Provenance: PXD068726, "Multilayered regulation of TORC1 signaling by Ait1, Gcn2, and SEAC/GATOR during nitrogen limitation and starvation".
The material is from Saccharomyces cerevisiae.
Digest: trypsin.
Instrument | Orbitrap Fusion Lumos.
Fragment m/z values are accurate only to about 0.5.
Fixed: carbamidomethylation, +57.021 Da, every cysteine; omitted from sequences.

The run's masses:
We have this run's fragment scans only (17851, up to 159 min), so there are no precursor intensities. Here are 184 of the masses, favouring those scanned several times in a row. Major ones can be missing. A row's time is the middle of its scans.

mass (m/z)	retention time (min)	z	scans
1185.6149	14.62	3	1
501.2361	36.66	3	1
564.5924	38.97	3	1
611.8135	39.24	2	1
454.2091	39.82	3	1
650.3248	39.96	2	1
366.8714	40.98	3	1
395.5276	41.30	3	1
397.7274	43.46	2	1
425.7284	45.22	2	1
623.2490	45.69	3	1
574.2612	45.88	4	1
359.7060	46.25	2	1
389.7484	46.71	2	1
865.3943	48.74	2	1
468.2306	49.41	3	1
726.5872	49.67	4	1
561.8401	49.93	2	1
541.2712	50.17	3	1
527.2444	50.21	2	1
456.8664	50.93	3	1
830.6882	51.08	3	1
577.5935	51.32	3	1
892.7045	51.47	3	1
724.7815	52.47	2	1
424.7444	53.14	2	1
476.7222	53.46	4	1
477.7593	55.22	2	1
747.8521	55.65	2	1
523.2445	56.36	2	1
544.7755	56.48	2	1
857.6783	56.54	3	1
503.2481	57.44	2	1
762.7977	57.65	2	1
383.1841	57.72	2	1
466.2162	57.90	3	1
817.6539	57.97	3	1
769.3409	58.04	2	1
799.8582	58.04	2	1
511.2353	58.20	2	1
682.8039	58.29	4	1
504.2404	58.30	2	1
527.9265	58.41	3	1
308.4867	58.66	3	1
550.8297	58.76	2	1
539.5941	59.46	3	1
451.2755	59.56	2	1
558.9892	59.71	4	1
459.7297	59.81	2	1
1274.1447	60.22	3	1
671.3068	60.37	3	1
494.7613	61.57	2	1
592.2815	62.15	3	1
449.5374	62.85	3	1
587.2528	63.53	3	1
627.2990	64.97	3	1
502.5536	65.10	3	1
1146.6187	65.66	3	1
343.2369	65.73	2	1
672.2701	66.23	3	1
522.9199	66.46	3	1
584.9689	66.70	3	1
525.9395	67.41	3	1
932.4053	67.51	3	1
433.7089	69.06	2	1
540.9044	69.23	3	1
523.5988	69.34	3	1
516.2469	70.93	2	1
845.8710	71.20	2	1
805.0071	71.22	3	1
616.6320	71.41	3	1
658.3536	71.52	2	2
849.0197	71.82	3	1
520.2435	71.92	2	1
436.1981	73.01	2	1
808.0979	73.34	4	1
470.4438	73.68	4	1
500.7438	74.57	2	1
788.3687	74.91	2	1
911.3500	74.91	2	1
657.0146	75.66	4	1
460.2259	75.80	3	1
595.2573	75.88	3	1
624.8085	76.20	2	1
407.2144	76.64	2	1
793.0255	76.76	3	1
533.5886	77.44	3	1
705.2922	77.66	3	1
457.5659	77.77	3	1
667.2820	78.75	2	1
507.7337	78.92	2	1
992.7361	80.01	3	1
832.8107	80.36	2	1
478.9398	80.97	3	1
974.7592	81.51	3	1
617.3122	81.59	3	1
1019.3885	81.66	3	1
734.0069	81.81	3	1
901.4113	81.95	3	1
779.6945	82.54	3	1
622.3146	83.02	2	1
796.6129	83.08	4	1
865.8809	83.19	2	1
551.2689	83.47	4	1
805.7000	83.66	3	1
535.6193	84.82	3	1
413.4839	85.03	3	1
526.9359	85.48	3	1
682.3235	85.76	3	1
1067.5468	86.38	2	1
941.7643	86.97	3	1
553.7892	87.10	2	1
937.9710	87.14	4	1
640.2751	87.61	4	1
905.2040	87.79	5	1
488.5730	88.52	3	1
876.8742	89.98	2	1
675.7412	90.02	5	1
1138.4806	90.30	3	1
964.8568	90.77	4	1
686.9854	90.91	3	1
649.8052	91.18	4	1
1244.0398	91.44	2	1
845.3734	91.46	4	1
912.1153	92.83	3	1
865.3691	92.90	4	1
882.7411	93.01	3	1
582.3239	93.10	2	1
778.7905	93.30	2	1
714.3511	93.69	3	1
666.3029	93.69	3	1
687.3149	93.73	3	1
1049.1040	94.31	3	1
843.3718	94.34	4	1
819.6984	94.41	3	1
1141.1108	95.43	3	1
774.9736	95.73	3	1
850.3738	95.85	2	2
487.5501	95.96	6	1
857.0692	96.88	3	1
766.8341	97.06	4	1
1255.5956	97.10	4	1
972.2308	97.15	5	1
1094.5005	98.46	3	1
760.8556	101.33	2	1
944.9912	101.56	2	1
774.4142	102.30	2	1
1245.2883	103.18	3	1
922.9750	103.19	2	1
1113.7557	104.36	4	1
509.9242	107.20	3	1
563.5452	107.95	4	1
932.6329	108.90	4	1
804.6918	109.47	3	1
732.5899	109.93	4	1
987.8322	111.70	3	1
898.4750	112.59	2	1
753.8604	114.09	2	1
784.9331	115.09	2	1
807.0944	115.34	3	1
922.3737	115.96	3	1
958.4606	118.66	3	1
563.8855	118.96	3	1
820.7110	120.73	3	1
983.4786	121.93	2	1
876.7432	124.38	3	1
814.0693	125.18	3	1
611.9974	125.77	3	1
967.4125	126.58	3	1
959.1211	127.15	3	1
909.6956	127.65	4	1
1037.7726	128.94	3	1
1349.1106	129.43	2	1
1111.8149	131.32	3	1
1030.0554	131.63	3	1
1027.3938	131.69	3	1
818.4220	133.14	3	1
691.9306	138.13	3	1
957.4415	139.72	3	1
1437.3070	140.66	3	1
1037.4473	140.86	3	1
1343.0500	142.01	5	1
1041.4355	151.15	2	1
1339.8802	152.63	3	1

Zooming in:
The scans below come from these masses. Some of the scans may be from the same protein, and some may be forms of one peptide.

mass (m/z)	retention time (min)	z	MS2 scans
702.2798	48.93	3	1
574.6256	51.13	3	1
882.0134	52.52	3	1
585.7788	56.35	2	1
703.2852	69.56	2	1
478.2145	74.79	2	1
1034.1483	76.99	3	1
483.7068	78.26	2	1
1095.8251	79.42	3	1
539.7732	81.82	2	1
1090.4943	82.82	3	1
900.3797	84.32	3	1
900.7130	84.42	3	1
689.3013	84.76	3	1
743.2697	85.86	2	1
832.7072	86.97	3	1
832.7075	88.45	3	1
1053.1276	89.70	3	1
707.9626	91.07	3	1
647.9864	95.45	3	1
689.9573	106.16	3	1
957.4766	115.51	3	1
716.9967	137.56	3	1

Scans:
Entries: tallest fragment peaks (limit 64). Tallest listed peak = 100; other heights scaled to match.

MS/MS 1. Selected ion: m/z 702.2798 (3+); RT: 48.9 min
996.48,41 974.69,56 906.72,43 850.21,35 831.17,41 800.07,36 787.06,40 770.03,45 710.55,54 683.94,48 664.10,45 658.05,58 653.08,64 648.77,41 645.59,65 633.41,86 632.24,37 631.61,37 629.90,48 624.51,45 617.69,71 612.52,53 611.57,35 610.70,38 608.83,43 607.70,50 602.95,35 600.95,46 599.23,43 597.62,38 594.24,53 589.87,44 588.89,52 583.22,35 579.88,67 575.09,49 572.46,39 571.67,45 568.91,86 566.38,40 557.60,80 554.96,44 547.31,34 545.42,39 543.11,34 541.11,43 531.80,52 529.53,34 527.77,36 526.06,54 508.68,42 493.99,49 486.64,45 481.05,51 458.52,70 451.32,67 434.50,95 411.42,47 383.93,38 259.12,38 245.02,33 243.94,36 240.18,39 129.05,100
Best match: LGSEEDEEGDGHDGDEGETK
Probability correct: 90%
Source protein: Repression factor of MSEs protein 1 (RFM1, Q12192)
Fragment matches:
996.48,y19++
850.21,y8+

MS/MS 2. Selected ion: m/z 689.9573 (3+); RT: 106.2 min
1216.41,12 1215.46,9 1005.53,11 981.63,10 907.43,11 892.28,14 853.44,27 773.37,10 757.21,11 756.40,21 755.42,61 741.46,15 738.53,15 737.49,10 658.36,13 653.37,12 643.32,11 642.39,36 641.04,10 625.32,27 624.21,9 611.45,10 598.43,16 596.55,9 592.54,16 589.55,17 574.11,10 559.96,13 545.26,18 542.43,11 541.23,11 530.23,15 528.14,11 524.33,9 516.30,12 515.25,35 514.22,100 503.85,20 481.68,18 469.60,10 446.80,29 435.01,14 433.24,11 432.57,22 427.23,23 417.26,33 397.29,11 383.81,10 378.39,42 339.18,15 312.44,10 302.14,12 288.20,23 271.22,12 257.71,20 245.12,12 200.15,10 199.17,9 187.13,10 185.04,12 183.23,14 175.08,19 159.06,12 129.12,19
Best match: ADDEEDLS(ph)DENIQPELR
Probability correct: 99%
Source protein: ARS-binding factor 1 (ABF1, P14164)
Fragment matches:
514.22,y4+
755.42,y6+
378.39,y6++
642.39,y5+
515.25,y4+ isotope
417.26,y3+
625.32,y5-NH3+
288.20,y2+
756.40,y6+ isotope
257.71,y4++
175.08,y1+
159.06,a2+
302.14,b3+
271.22,y2-NH3+
643.32,y5+ isotope
187.13,b2+
641.04,y10++
1215.46,b11-H3PO4+

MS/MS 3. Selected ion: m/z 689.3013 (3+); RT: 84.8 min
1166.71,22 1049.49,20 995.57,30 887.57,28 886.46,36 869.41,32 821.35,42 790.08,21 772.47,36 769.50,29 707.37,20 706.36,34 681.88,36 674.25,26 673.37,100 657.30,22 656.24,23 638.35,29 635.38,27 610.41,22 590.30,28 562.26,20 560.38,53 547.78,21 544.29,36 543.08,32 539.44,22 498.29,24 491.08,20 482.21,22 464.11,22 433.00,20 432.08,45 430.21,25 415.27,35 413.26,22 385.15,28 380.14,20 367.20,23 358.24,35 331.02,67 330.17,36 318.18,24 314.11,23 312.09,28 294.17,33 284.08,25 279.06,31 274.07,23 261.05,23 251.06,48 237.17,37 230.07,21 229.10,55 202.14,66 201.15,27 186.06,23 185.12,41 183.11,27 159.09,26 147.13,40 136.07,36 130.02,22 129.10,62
Best match: SNEVNGNNDDDADANNIFK
Probability correct: 99%
Source protein: ARS-binding factor 1 (ABF1, P14164)
Fragment matches:
331.02,b3+
202.14,b2+
129.10,y1-H2O+
821.35,y7+
147.13,y1+
544.29,b5+
706.36,y6+
294.17,y2+
635.38,y5+
430.21,b4+
318.18,y5++
261.05,y4++
314.11,b3-NH3+
610.41,y11-H2O++
707.37,y6+ isotope

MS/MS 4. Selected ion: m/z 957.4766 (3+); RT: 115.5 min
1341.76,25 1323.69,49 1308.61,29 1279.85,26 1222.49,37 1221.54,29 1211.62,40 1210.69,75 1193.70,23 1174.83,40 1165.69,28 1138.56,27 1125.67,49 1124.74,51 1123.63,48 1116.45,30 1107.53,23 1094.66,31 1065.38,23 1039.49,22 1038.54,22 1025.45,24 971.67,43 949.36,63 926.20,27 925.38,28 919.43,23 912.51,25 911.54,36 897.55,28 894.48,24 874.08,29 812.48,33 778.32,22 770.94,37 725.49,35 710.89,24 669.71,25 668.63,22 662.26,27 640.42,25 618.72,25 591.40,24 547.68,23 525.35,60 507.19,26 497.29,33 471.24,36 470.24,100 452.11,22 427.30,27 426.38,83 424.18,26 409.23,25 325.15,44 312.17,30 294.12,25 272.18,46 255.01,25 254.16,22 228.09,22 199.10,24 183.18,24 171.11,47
Best match: TPLNVTAVDNSSHLISPDVSVSS(ph)PTPR
Probability correct: 60%
Close rivals: TPLNVTAVDNSSHLISPDVS(ph)VSSPTPR, 20%; TPLNVTAVDNSSHLISPDVSVS(ph)SPTPR, 15%
The fragments leave the site open.
Source protein: E3 SUMO-protein ligase SIZ1 (SIZ1, Q04195)
Fragment matches, assuming the first:
470.24,y4+
426.38,b4+
1210.69,y12-H3PO4+
525.35,b5+
1124.74,y10+
171.11,a2+
272.18,y2+
1211.62,y12-H3PO4+ isotope
471.24,y4+ isotope
911.54,b9+ or y9-H3PO4+
725.49,b14++ or y7-H3PO4+
812.48,y8-H3PO4+
1094.66,b11-H2O+
312.17,b3+
1308.61,y12+
874.08,b17++
1221.54,y11+
427.30,b4+ isotope
507.19,b5-H2O+
294.12,b3-H2O+
409.23,b4-NH3+
199.10,b2+
1025.45,b10+
894.48,b9-NH3+
1107.53,y10-NH3+
1065.38,b21-H2O++
254.16,y2-H2O+

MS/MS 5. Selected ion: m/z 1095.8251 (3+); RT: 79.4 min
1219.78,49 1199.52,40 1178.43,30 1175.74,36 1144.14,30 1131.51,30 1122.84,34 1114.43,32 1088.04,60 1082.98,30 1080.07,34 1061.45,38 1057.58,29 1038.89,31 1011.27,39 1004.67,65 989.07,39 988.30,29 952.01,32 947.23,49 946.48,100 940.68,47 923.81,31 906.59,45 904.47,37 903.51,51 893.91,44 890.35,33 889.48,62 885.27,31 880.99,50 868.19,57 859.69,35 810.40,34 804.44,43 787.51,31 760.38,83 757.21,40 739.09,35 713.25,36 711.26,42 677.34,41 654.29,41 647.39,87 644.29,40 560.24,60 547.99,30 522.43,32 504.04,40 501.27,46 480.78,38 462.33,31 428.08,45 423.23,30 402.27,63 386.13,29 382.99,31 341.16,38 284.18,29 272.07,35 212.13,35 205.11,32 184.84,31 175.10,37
Best match: KM(ox)GEYNDLQPSSSSNNNNNNDGELSGTNLR
Probability correct: 90%
Source protein: ARS-binding factor 1 (ABF1, P14164)
Fragment matches:
946.48,y9+
647.39,y6+
760.38,y7+
402.27,y3+
889.48,y8+
560.24,y5+
1061.45,y10+
175.10,y1+
890.35,y8+ isotope
547.99,b9++

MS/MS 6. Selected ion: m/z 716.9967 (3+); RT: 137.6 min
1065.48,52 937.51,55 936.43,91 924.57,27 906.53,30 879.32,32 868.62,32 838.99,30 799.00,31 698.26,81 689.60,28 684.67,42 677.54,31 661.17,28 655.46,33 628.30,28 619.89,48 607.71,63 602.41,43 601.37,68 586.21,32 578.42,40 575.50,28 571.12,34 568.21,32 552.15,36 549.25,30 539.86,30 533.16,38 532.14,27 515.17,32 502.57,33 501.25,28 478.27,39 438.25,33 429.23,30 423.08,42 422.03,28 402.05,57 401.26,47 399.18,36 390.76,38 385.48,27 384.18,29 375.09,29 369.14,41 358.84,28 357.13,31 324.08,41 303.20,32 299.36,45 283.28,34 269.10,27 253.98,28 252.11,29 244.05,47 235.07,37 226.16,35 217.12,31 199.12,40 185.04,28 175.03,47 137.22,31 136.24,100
Best match: SPAIS(ph)SAELFEGYDSLPER picked at isotope +1
Probability correct: 45%
Close rivals: SPAISS(ph)AELFEGYDSLPER picked at isotope +1, 25%; S(ph)PAISSAELFEGYDSLPER picked at isotope +1, 25%
The fragments leave the site open.
Source protein: Protein SKG3 (SKG3, Q06315)
Fragment matches, assuming the first:
136.24,imm Y
936.43,y8+ or b9+
601.37,y5+
1065.48,y9+
401.26,y3+
175.03,y1+
369.14,b4+
438.25,b5-H3PO4+
879.32,y7+
384.18,y3-NH3+
358.84,y6++
185.04,b2+

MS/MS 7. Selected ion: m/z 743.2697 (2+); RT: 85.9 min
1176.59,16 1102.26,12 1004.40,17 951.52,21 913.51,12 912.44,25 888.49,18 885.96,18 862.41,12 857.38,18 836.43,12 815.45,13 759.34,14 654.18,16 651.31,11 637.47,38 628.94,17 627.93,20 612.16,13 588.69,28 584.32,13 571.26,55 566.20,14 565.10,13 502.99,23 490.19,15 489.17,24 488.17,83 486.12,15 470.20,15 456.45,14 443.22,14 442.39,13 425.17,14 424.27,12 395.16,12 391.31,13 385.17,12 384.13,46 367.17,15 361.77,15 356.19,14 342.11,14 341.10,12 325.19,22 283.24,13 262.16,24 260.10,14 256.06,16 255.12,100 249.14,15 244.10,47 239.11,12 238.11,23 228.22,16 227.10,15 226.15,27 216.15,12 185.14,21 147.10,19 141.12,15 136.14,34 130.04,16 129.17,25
Best match: S(ph)ANEFSTT(ph)PEDK
Probability correct: 95%
Source protein: Protein SKG3 (SKG3, Q06315)
Fragment matches:
255.12,b3-H3PO4+
488.17,y4+
571.26,y5-H3PO4+
244.10,y2-H2O+
384.13,b4-H3PO4+
129.17,y1-H2O+
489.17,y4+ isotope
262.16,y2+
147.10,y1+
857.38,y7+
1004.40,y8+
470.20,y4-H2O+
141.12,b2-H3PO4+
759.34,y7-H3PO4+
391.31,y3+
612.16,b5-NH3+
385.17,b4-H3PO4+ isotope

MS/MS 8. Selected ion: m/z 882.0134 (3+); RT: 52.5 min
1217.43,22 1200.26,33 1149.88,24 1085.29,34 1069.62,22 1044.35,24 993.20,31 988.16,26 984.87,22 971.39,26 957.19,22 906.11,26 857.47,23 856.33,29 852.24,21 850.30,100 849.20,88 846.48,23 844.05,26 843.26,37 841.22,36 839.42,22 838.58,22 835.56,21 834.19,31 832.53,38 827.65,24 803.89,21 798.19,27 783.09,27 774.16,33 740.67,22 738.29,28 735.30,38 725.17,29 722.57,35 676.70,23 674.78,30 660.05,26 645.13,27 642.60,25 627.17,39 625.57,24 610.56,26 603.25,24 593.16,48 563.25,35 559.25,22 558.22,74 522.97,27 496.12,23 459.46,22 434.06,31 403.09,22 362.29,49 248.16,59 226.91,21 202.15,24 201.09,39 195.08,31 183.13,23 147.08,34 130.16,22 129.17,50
Best match: S(ph)QSRLGSEEDEEGDGHDGDEGETK picked at isotope +1
Probability correct: 40%
Close rivals: SQSRLGS(ph)EEDEEGDGHDGDEGETK picked at isotope +1, 35%; SQS(ph)RLGSEEDEEGDGHDGDEGETK picked at isotope +1, 15%
The fragments leave the site open.
Source protein: Repression factor of MSEs protein 1 (RFM1, Q12192)
Fragment matches, assuming the first:
850.30,y8+
849.20,p-H3PO4+++
248.16,y2+
129.17,y1-H2O+
735.30,y7+
563.25,y5+
147.08,y1+
1200.26,b23-H3PO4++
434.06,y4+
522.97,y10++
906.11,b17-H3PO4++
1044.35,y10+
1149.88,b22-H3PO4++

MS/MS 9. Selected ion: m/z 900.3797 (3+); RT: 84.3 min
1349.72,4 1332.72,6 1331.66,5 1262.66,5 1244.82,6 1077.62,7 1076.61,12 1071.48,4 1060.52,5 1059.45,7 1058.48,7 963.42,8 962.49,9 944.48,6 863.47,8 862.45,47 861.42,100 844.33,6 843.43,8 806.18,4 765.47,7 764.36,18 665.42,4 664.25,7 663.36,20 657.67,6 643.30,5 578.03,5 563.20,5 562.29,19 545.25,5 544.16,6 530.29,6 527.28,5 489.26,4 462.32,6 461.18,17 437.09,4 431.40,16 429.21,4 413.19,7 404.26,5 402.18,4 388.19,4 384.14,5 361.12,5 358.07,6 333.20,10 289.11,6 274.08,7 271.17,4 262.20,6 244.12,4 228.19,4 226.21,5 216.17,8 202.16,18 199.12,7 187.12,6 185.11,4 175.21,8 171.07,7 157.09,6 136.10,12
Best match: SNSS(ph)ADISDTEYSGENTPTTTGAASR
Probability correct: 65%
Close rivals: SNSSADIS(ph)DTEYSGENTPTTTGAASR, 15%; SNS(ph)SADISDTEYSGENTPTTTGAASR, 10%; SNSSADISDT(ph)EYSGENTPTTTGAASR, 5%
The fragments leave the site open.
Source protein: Repression factor of MSEs protein 1 (RFM1, Q12192)
Fragment matches, assuming the first:
861.42,y9+
862.45,y9+ isotope
663.36,y7+
562.29,y6+
202.16,b2+
764.36,y8+
461.18,y5+
431.40,y9++
1076.61,y11+
136.10,imm Y
333.20,y3+
962.49,y10+
843.43,y9-H2O+
175.21,y1+
1077.62,y11+ isotope
664.25,y7+ isotope
765.47,y8+ isotope
289.11,b3+
262.20,y2+
462.32,y5+ isotope
944.48,y10-H2O+
358.07,b4-H3PO4+
544.16,b6-H3PO4+
157.09,y1-H2O+
1262.66,y13+
563.20,y6+ isotope
404.26,y4+
1331.66,y14-H2O+
527.28,b5+
271.17,b3-H2O+
185.11,b2-NH3+
244.12,y2-H2O+
429.21,b5-H3PO4+
1349.72,y14+

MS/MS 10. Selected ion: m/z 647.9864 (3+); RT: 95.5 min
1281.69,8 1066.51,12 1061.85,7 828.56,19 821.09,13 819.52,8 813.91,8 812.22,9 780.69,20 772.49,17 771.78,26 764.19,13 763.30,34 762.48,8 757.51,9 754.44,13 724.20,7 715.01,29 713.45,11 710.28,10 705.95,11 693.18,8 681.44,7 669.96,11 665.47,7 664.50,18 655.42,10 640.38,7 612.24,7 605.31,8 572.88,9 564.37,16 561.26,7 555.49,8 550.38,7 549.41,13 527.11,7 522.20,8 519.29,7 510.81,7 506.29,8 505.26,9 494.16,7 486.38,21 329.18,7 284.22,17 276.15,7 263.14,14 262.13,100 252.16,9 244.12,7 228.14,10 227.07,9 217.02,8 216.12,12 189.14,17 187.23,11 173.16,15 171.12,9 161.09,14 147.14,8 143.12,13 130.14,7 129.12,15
Best match: STINTSLSS(ph)PLRVEDSR
Probability correct: 80%
Close rivals: STINTSLS(ph)SPLRVEDSR, 20%
The fragments leave the site open.
Source protein: Protein SKG3 (SKG3, Q06315)
Fragment matches, assuming the first:
262.13,y2+
715.01,y13-H3PO4++
486.38,y8++ or b9++
828.56,y15-H3PO4++
664.50,y12-H3PO4++
189.14,b2+
284.22,b3-H2O+
564.37,y10-H3PO4++
161.09,a2+
821.09,y14++
713.45,y12++
669.96,y11++ or b13-H3PO4++
171.12,b2-H2O+
605.31,y5+
244.12,y2-H2O+

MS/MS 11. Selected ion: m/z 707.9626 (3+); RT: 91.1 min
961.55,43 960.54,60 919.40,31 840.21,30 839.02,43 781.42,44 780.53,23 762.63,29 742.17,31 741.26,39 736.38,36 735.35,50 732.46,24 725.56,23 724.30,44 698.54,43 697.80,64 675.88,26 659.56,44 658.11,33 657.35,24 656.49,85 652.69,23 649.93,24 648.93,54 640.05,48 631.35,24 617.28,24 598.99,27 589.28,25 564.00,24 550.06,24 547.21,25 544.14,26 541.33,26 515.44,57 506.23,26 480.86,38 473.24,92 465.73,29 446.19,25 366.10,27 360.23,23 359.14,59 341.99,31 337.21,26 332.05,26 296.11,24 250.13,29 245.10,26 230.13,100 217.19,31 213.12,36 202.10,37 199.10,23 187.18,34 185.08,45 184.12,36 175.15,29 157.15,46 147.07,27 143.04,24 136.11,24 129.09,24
Best match: NDESPST(ph)PSS(ph)PKFDQGLR
Probability correct: 75%
Close rivals: NDESPSTPS(ph)S(ph)PKFDQGLR, 10%; NDESPS(ph)TPSS(ph)PKFDQGLR, 5%
The fragments leave the site open.
Source protein: Protein SKG3 (SKG3, Q06315)
Fragment matches, assuming the first:
230.13,b2+
473.24,y4+
656.49,y11++
960.54,y8+
359.14,b3+
515.44,y9-H3PO4++
735.35,y6+
157.15,y1-H2O+
839.02,y14++
961.55,y8+ isotope
480.86,y8++
202.10,a2+
175.15,y1+
446.19,b4+

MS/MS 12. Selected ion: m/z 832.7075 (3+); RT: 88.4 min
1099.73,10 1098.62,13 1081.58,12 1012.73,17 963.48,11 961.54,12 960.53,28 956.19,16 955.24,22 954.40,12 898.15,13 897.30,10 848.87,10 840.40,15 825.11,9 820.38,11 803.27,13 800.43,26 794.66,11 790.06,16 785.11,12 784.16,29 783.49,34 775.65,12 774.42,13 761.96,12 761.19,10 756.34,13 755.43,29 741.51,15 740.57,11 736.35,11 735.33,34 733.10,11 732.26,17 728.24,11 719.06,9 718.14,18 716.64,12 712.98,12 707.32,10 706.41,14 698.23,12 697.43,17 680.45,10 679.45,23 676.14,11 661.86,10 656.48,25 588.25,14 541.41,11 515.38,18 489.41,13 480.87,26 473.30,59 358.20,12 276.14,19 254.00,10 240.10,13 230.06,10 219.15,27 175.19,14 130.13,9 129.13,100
Best match: VFKNDESPST(ph)PSS(ph)PKFDQGLR
Probability correct: 60%
Close rivals: VFKNDESPS(ph)TPSS(ph)PKFDQGLR, 20%; VFKNDESPSTPS(ph)S(ph)PKFDQGLR, 10%
The fragments leave the site open.
Source protein: Protein SKG3 (SKG3, Q06315)
Fragment matches, assuming the first:
473.30,y4+
735.33,y6+
960.53,y8+
219.15,a2+
800.43,p-H3PO4+++
656.48,y11++
1012.73,b17++ or y18-H3PO4++
790.06,y14-H3PO4++ or y13++
741.51,y13-H3PO4++
175.19,y1+
588.25,y5+
898.15,y16-H3PO4++
489.41,b4+
803.27,b7-NH3+
961.54,y8+ isotope
736.35,y6+ isotope
820.38,b7+
963.48,b17-H3PO4++

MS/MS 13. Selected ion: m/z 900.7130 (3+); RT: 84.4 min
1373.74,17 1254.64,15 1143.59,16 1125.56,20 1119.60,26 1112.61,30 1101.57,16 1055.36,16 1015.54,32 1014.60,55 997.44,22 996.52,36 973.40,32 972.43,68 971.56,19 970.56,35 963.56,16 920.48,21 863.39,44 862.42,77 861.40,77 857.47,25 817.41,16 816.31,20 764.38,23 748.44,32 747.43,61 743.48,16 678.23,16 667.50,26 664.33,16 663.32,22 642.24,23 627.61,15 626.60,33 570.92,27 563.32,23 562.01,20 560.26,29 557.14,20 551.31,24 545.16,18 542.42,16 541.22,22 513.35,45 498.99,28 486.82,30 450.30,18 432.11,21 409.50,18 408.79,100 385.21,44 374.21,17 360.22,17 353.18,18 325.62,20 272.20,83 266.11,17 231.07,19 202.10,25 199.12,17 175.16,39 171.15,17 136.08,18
Best match: SNS(ph)SADISDTEYSGENTPTTTGAASR picked at isotope +1
Probability correct: 35%
Close rivals: SNSS(ph)ADISDTEYSGENTPTTTGAASR picked at isotope +1, 15%; SNSSADISDTEYSGENT(ph)PTTTGAASR picked at isotope +1, 15%; S(ph)NSSADISDTEYSGENTPTTTGAASR picked at isotope +1, 5%; none of these, 30%
The fragments leave the site open.
Source protein: Repression factor of MSEs protein 1 (RFM1, Q12192), if the peptide is right
Fragment matches, assuming the first:
861.40,y9+
175.16,y1+
202.10,b2+
642.24,b6+
764.38,y8+
663.32,y7+
231.07,y5++
136.08,imm Y

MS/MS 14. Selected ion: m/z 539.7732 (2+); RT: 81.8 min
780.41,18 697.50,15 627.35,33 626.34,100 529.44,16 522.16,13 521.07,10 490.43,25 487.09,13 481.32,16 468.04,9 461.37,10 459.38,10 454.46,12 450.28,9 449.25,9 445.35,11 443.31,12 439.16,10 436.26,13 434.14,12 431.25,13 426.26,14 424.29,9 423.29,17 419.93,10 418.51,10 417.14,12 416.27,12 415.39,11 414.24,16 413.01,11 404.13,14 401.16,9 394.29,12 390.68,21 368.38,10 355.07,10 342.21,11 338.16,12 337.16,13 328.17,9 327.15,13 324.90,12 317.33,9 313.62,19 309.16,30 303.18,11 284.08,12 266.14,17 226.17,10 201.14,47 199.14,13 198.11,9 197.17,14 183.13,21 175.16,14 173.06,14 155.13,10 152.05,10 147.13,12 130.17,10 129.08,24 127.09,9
Best match: EAT(ph)APLIQR
Probability correct: 99%
Source protein: 26S proteasome regulatory subunit RPN8 (RPN8, Q08723)
Fragment matches:
626.34,y5+
201.14,b2+
627.35,y5+ isotope
183.13,b2-H2O+
529.44,y4+
697.50,y6+
175.16,y1+
173.06,a2+
284.08,b3-H3PO4+
416.27,y3+
303.18,y2+

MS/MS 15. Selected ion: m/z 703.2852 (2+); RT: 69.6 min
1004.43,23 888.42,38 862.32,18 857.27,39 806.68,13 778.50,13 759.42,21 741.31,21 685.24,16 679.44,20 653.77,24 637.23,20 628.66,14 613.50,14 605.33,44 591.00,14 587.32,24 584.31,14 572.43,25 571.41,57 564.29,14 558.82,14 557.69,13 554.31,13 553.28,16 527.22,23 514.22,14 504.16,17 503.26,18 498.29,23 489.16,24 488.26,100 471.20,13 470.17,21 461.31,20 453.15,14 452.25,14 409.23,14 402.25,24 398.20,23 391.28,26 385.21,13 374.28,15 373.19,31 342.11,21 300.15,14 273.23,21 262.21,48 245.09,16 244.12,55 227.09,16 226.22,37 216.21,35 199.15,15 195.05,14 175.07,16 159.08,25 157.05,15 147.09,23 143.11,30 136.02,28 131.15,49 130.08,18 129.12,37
Compared with scan 7, this peptide measures about 79.97 Da lighter. Shared peaks include that scan's y1+, y2+, y3+, y4+, y7+ and y8+.
Best match: SANEFSTT(ph)PEDK
Probability correct: 60%
Close rivals: SANEFS(ph)TTPEDK, 30%; SANEFST(ph)TPEDK, 5%
The fragments leave the site open.
Source protein: Protein SKG3 (SKG3, Q06315)
Fragment matches, assuming the first:
488.26,y4+
571.41,y5-H3PO4+
131.15,a2+
262.21,y2+
857.27,y7+
129.12,y1-H2O+
391.28,y3+
572.43,y5-H3PO4+ isotope
159.08,b2+
489.16,y4+ isotope
402.25,b4+
147.09,y1+
1004.43,y8+
470.17,y4-H2O+
759.42,y7-H3PO4+
273.23,b3+
385.21,b4-NH3+

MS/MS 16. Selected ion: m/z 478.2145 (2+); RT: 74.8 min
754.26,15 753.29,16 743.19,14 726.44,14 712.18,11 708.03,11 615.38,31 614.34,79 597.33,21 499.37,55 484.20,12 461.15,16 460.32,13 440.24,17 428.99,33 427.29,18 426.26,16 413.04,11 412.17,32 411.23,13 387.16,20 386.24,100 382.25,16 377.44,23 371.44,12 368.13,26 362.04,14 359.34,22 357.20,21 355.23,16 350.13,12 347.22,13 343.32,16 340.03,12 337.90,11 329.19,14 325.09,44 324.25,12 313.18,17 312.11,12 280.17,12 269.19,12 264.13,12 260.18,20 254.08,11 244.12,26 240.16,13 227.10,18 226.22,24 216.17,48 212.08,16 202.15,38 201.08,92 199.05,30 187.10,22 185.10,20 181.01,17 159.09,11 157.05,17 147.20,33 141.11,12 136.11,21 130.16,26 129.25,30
Best match: NEDLGS(ph)LK
Probability correct: 99%
Source protein: Protein SKG3 (SKG3, Q06315)
Fragment matches:
386.24,y4-H3PO4+
614.34,y6-H3PO4+
499.37,y5-H3PO4+
216.17,a2+
147.20,y1+
428.99,p-H3PO4++
615.38,y6-H3PO4+ isotope
244.12,b2+
597.33,y5+
260.18,y2+
387.16,y4-H3PO4+ isotope
427.29,y3+
329.19,y3-H3PO4+
484.20,y4+

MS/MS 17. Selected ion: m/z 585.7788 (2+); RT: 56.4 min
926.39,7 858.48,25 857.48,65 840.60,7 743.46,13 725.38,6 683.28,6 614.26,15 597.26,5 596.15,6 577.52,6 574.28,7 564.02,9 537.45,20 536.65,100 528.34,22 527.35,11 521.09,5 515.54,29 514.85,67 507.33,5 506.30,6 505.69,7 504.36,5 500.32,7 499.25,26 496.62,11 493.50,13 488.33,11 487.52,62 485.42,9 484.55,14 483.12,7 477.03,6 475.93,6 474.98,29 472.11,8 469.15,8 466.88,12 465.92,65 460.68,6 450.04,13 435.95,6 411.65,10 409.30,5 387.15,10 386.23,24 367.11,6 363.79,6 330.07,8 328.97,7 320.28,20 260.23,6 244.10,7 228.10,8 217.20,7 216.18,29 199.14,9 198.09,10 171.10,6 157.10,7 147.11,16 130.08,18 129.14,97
Best match: SKNEDLGS(ph)LK
Probability correct: 99%
Source protein: Protein SKG3 (SKG3, Q06315)
Fragment matches:
536.65,p-H3PO4++
129.14,y1-H2O+
857.48,y8-H3PO4+
216.18,b2+
499.25,y5-H3PO4+
858.48,y8-H3PO4+ isotope
386.23,y4-H3PO4+
147.11,y1+
614.26,y6-H3PO4+
493.50,y9-H3PO4++
743.46,y7-H3PO4+
198.09,b2-H2O+
330.07,b3+
500.32,y5-H3PO4+ isotope
574.28,b5+
926.39,b9-H3PO4+
260.23,y2+
409.30,y3-H2O+

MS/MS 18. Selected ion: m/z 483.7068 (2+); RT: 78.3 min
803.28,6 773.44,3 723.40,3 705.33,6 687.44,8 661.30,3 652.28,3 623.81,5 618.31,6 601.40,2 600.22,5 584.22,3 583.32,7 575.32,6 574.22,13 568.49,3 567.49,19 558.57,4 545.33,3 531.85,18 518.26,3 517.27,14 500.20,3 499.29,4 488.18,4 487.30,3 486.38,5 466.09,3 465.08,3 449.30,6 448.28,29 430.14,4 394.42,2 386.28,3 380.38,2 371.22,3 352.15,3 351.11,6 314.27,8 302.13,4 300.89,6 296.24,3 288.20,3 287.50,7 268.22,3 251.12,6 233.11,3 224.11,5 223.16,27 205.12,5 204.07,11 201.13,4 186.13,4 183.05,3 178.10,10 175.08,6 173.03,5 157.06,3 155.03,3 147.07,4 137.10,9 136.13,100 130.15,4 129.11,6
Best match: YSTS(ph)PFGK
Probability correct: 95%
Source protein: Protein SKG3 (SKG3, Q06315)
Fragment matches:
448.28,y4+
223.16,a2+
517.27,y5-H3PO4+
204.07,y2+
618.31,y6-H3PO4+
449.30,y4+ isotope
251.12,b2+
705.33,y7-H3PO4+
803.28,y7+
351.11,y3+
147.07,y1+
233.11,b2-H2O+
352.15,b3+

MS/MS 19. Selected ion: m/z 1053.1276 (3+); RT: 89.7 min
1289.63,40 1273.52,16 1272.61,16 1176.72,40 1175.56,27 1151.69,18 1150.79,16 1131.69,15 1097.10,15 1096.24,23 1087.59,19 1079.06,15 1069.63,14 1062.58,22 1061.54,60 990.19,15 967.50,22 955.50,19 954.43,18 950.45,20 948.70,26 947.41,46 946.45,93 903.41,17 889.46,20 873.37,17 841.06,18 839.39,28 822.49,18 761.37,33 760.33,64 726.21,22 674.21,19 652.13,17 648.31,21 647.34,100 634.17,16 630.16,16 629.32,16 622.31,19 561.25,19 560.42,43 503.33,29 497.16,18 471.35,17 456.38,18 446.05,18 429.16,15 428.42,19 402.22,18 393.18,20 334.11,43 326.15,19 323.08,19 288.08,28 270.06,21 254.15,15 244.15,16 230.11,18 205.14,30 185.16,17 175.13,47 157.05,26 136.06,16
Relative to scan 5, the neutral mass is about 128.09 Da lighter. The peaks in common include that scan's y1+, y3+, y5+, y6+, y7+, y8+, y9+ and y10+.
Best match: M(ox)GEYNDLQPSSSSNNNNNNDGELSGTNLR
Probability correct: 99%
Source protein: ARS-binding factor 1 (ABF1, P14164)
Fragment matches:
647.34,y6+
946.45,y9+
760.33,y7+
1061.54,y10+
175.13,y1+
947.41,y9+ isotope
334.11,b3+
560.42,y5+
1289.63,y12+
761.37,y7+ isotope
205.14,b2+
503.33,y4+
839.39,b7+
288.08,y2+
1175.56,y11+
1096.24,y21++
967.50,b8+
1062.58,y10+ isotope
726.21,b6+
648.31,y6+ isotope
889.46,y8+
561.25,y5+ isotope
402.22,y3+
497.16,b4+
873.37,y16++
629.32,y6-H2O+
136.06,imm Y
1272.61,y12-NH3+

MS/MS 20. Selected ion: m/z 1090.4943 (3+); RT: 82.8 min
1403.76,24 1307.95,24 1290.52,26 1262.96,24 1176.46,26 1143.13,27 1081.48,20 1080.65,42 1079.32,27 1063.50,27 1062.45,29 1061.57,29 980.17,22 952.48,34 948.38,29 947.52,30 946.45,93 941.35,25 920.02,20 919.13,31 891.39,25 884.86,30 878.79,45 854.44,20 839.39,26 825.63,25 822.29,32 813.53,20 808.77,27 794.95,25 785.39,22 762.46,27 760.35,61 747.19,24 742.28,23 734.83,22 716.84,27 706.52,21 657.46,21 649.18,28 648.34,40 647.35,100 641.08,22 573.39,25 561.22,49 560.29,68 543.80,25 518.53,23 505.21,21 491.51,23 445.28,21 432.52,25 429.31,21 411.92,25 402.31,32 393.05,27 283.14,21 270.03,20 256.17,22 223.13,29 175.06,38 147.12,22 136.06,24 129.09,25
Against scan 5, this peptide measures about 15.99 Da lighter. Recurring here: scan 5's y1+, y3+, y5+, y6+, y7+, y9+ and y10+.
Best match: KMGEYNDLQPSSSSNNNNNNDGELSGTNLR
Probability correct: 90%
Source protein: ARS-binding factor 1 (ABF1, P14164)
Fragment matches:
647.35,y6+
946.45,y9+
560.29,y5+
760.35,y7+
648.34,y6+ isotope
175.06,y1+
402.31,y3+
947.52,y9+ isotope
1061.57,y10+
1079.32,b9+
1176.46,b10+
136.06,imm Y
1403.76,y13+ or y26-H2O++
445.28,y8++

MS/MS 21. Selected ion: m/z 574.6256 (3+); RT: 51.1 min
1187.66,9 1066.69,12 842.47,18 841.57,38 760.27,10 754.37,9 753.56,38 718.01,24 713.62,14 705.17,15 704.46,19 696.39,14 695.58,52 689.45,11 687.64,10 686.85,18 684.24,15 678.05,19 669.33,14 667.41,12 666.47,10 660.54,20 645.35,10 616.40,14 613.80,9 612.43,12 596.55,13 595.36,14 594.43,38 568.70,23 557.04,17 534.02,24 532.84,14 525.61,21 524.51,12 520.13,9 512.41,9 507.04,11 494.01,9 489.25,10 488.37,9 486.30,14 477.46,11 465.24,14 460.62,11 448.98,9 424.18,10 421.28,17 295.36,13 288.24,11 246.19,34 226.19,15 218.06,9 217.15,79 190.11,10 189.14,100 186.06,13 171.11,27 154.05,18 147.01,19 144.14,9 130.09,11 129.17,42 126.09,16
Best match: SEANSS(ph)PKPQKLEVK
Probability correct: 95%
Source protein: Protein SKG3 (SKG3, Q06315)
Fragment matches:
189.14,a2+
217.15,b2+
129.17,y1-H2O+
841.57,y7+
753.56,y13++
246.19,y2+
534.02,y9++
718.01,y12++
704.46,y13-H3PO4++
842.47,y7+ isotope
421.28,y7++
616.40,y5+
1066.69,y9+
288.24,b3+
489.25,b5+
488.37,y4+

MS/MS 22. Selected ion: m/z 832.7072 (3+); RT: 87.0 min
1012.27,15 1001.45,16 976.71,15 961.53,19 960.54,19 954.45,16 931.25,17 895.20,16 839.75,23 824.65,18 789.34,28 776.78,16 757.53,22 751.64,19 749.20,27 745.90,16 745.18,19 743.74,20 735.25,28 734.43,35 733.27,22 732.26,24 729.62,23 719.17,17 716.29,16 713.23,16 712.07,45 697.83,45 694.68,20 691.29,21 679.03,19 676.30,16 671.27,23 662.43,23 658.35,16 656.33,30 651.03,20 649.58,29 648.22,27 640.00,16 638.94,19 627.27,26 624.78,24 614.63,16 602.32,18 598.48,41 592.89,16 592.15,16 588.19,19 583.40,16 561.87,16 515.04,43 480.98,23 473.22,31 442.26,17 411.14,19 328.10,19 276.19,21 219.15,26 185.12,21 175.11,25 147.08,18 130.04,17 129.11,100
Best match: VFKNDESPST(ph)PSS(ph)PKFDQGLR
Probability correct: 50%
Close rivals: VFKNDES(ph)PSTPSS(ph)PKFDQGLR, 20%; VFKNDESPST(ph)PS(ph)SPKFDQGLR, 10%; VFKNDESPS(ph)TPSS(ph)PKFDQGLR, 10%
The fragments leave the site open.
Source protein: Protein SKG3 (SKG3, Q06315)
Fragment matches, assuming the first:
697.83,y12-H3PO4++
473.22,y4+
656.33,y11++
219.15,a2+
175.11,y1+
588.19,y5+
960.54,y8+
328.10,y3-NH3+
716.29,b6-NH3+
1012.27,b17++ or y18-H3PO4++

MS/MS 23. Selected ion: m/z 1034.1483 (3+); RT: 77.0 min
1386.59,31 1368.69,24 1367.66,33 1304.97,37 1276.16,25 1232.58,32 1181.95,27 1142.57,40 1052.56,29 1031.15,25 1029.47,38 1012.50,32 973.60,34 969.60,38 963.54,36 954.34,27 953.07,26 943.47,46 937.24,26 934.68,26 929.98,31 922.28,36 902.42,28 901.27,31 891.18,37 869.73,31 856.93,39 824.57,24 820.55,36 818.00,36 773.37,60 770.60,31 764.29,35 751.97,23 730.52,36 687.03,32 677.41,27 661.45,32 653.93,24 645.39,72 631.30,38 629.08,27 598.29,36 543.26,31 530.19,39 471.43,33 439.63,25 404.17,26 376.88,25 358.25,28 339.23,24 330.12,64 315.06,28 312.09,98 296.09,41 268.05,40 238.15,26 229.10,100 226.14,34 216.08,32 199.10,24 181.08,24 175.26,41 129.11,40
Best match: NNTYGSGNNQNTFHPSPQLQQQPQNMR
Probability correct: 99%
Source protein: Protein SKG3 (SKG3, Q06315)
Fragment matches:
229.10,b2+
312.09,b3-H2O+
645.39,y5+
330.12,b3+
773.37,y6+
175.26,y1+
1142.57,y9+
1029.47,y8+
1304.97,y23++
922.28,b9+
1367.66,y11+
1232.58,y21++
1386.59,y24++
1276.16,y22++
1368.69,y11+ isotope

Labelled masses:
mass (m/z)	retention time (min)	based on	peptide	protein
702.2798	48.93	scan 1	LGSEEDEEGDGHDGDEGETK	RFM1
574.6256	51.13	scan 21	SEANSS(ph)PKPQKLEVK	SKG3
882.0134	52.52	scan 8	S(ph)QSRLGSEEDEEGDGHDGDEGETK picked at isotope +1 (site uncertain)	RFM1
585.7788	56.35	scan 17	SKNEDLGS(ph)LK	SKG3
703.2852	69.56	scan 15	SANEFSTT(ph)PEDK (site uncertain)	SKG3
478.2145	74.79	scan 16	NEDLGS(ph)LK	SKG3
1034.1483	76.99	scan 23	NNTYGSGNNQNTFHPSPQLQQQPQNMR	SKG3
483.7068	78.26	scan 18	YSTS(ph)PFGK	SKG3
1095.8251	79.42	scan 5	KM(ox)GEYNDLQPSSSSNNNNNNDGELSGTNLR	ABF1
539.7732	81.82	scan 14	EAT(ph)APLIQR	RPN8
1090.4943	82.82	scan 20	KMGEYNDLQPSSSSNNNNNNDGELSGTNLR	ABF1
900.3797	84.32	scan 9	SNSS(ph)ADISDTEYSGENTPTTTGAASR (site uncertain)	RFM1
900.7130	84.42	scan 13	SNS(ph)SADISDTEYSGENTPTTTGAASR picked at isotope +1 (only a guess)	RFM1, if the peptide is right
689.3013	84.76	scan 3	SNEVNGNNDDDADANNIFK	ABF1
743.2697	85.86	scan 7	S(ph)ANEFSTT(ph)PEDK	SKG3
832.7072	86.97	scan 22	VFKNDESPST(ph)PSS(ph)PKFDQGLR (site uncertain)	SKG3
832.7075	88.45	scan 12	VFKNDESPST(ph)PSS(ph)PKFDQGLR (site uncertain)	SKG3
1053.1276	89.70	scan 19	M(ox)GEYNDLQPSSSSNNNNNNDGELSGTNLR	ABF1
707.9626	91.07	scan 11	NDESPST(ph)PSS(ph)PKFDQGLR (site uncertain)	SKG3
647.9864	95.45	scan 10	STINTSLSS(ph)PLRVEDSR (site uncertain)	SKG3
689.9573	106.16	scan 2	ADDEEDLS(ph)DENIQPELR	ABF1
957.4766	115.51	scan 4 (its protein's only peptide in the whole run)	TPLNVTAVDNSSHLISPDVSVSS(ph)PTPR (site uncertain)	SIZ1 (rests on one peptide)
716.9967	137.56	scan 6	SPAIS(ph)SAELFEGYDSLPER picked at isotope +1 (site uncertain)	SKG3

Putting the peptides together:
- Scans 1, 8 and 9: 3 peptides of Repression factor of MSEs protein 1 (RFM1, Q12192). These scans cover residues 103-128 and 209-232 of its 310 residues. Scan 13 may belong here too.
- Scans 2, 3, 5, 19 and 20: 4 peptides of ARS-binding factor 1 (ABF1, P14164). These scans cover residues 161-179, 435-464 and 713-729 of its 731 residues.
- Scans 6, 7, 10, 11, 12, 15, 16, 17, 18, 21, 22 and 23: 10 peptides of Protein SKG3 (SKG3, Q06315). These scans cover residues 19-39, 466-484, 592-603, 620-642, 676-692, 694-703 and 939-965 of its 1026 residues.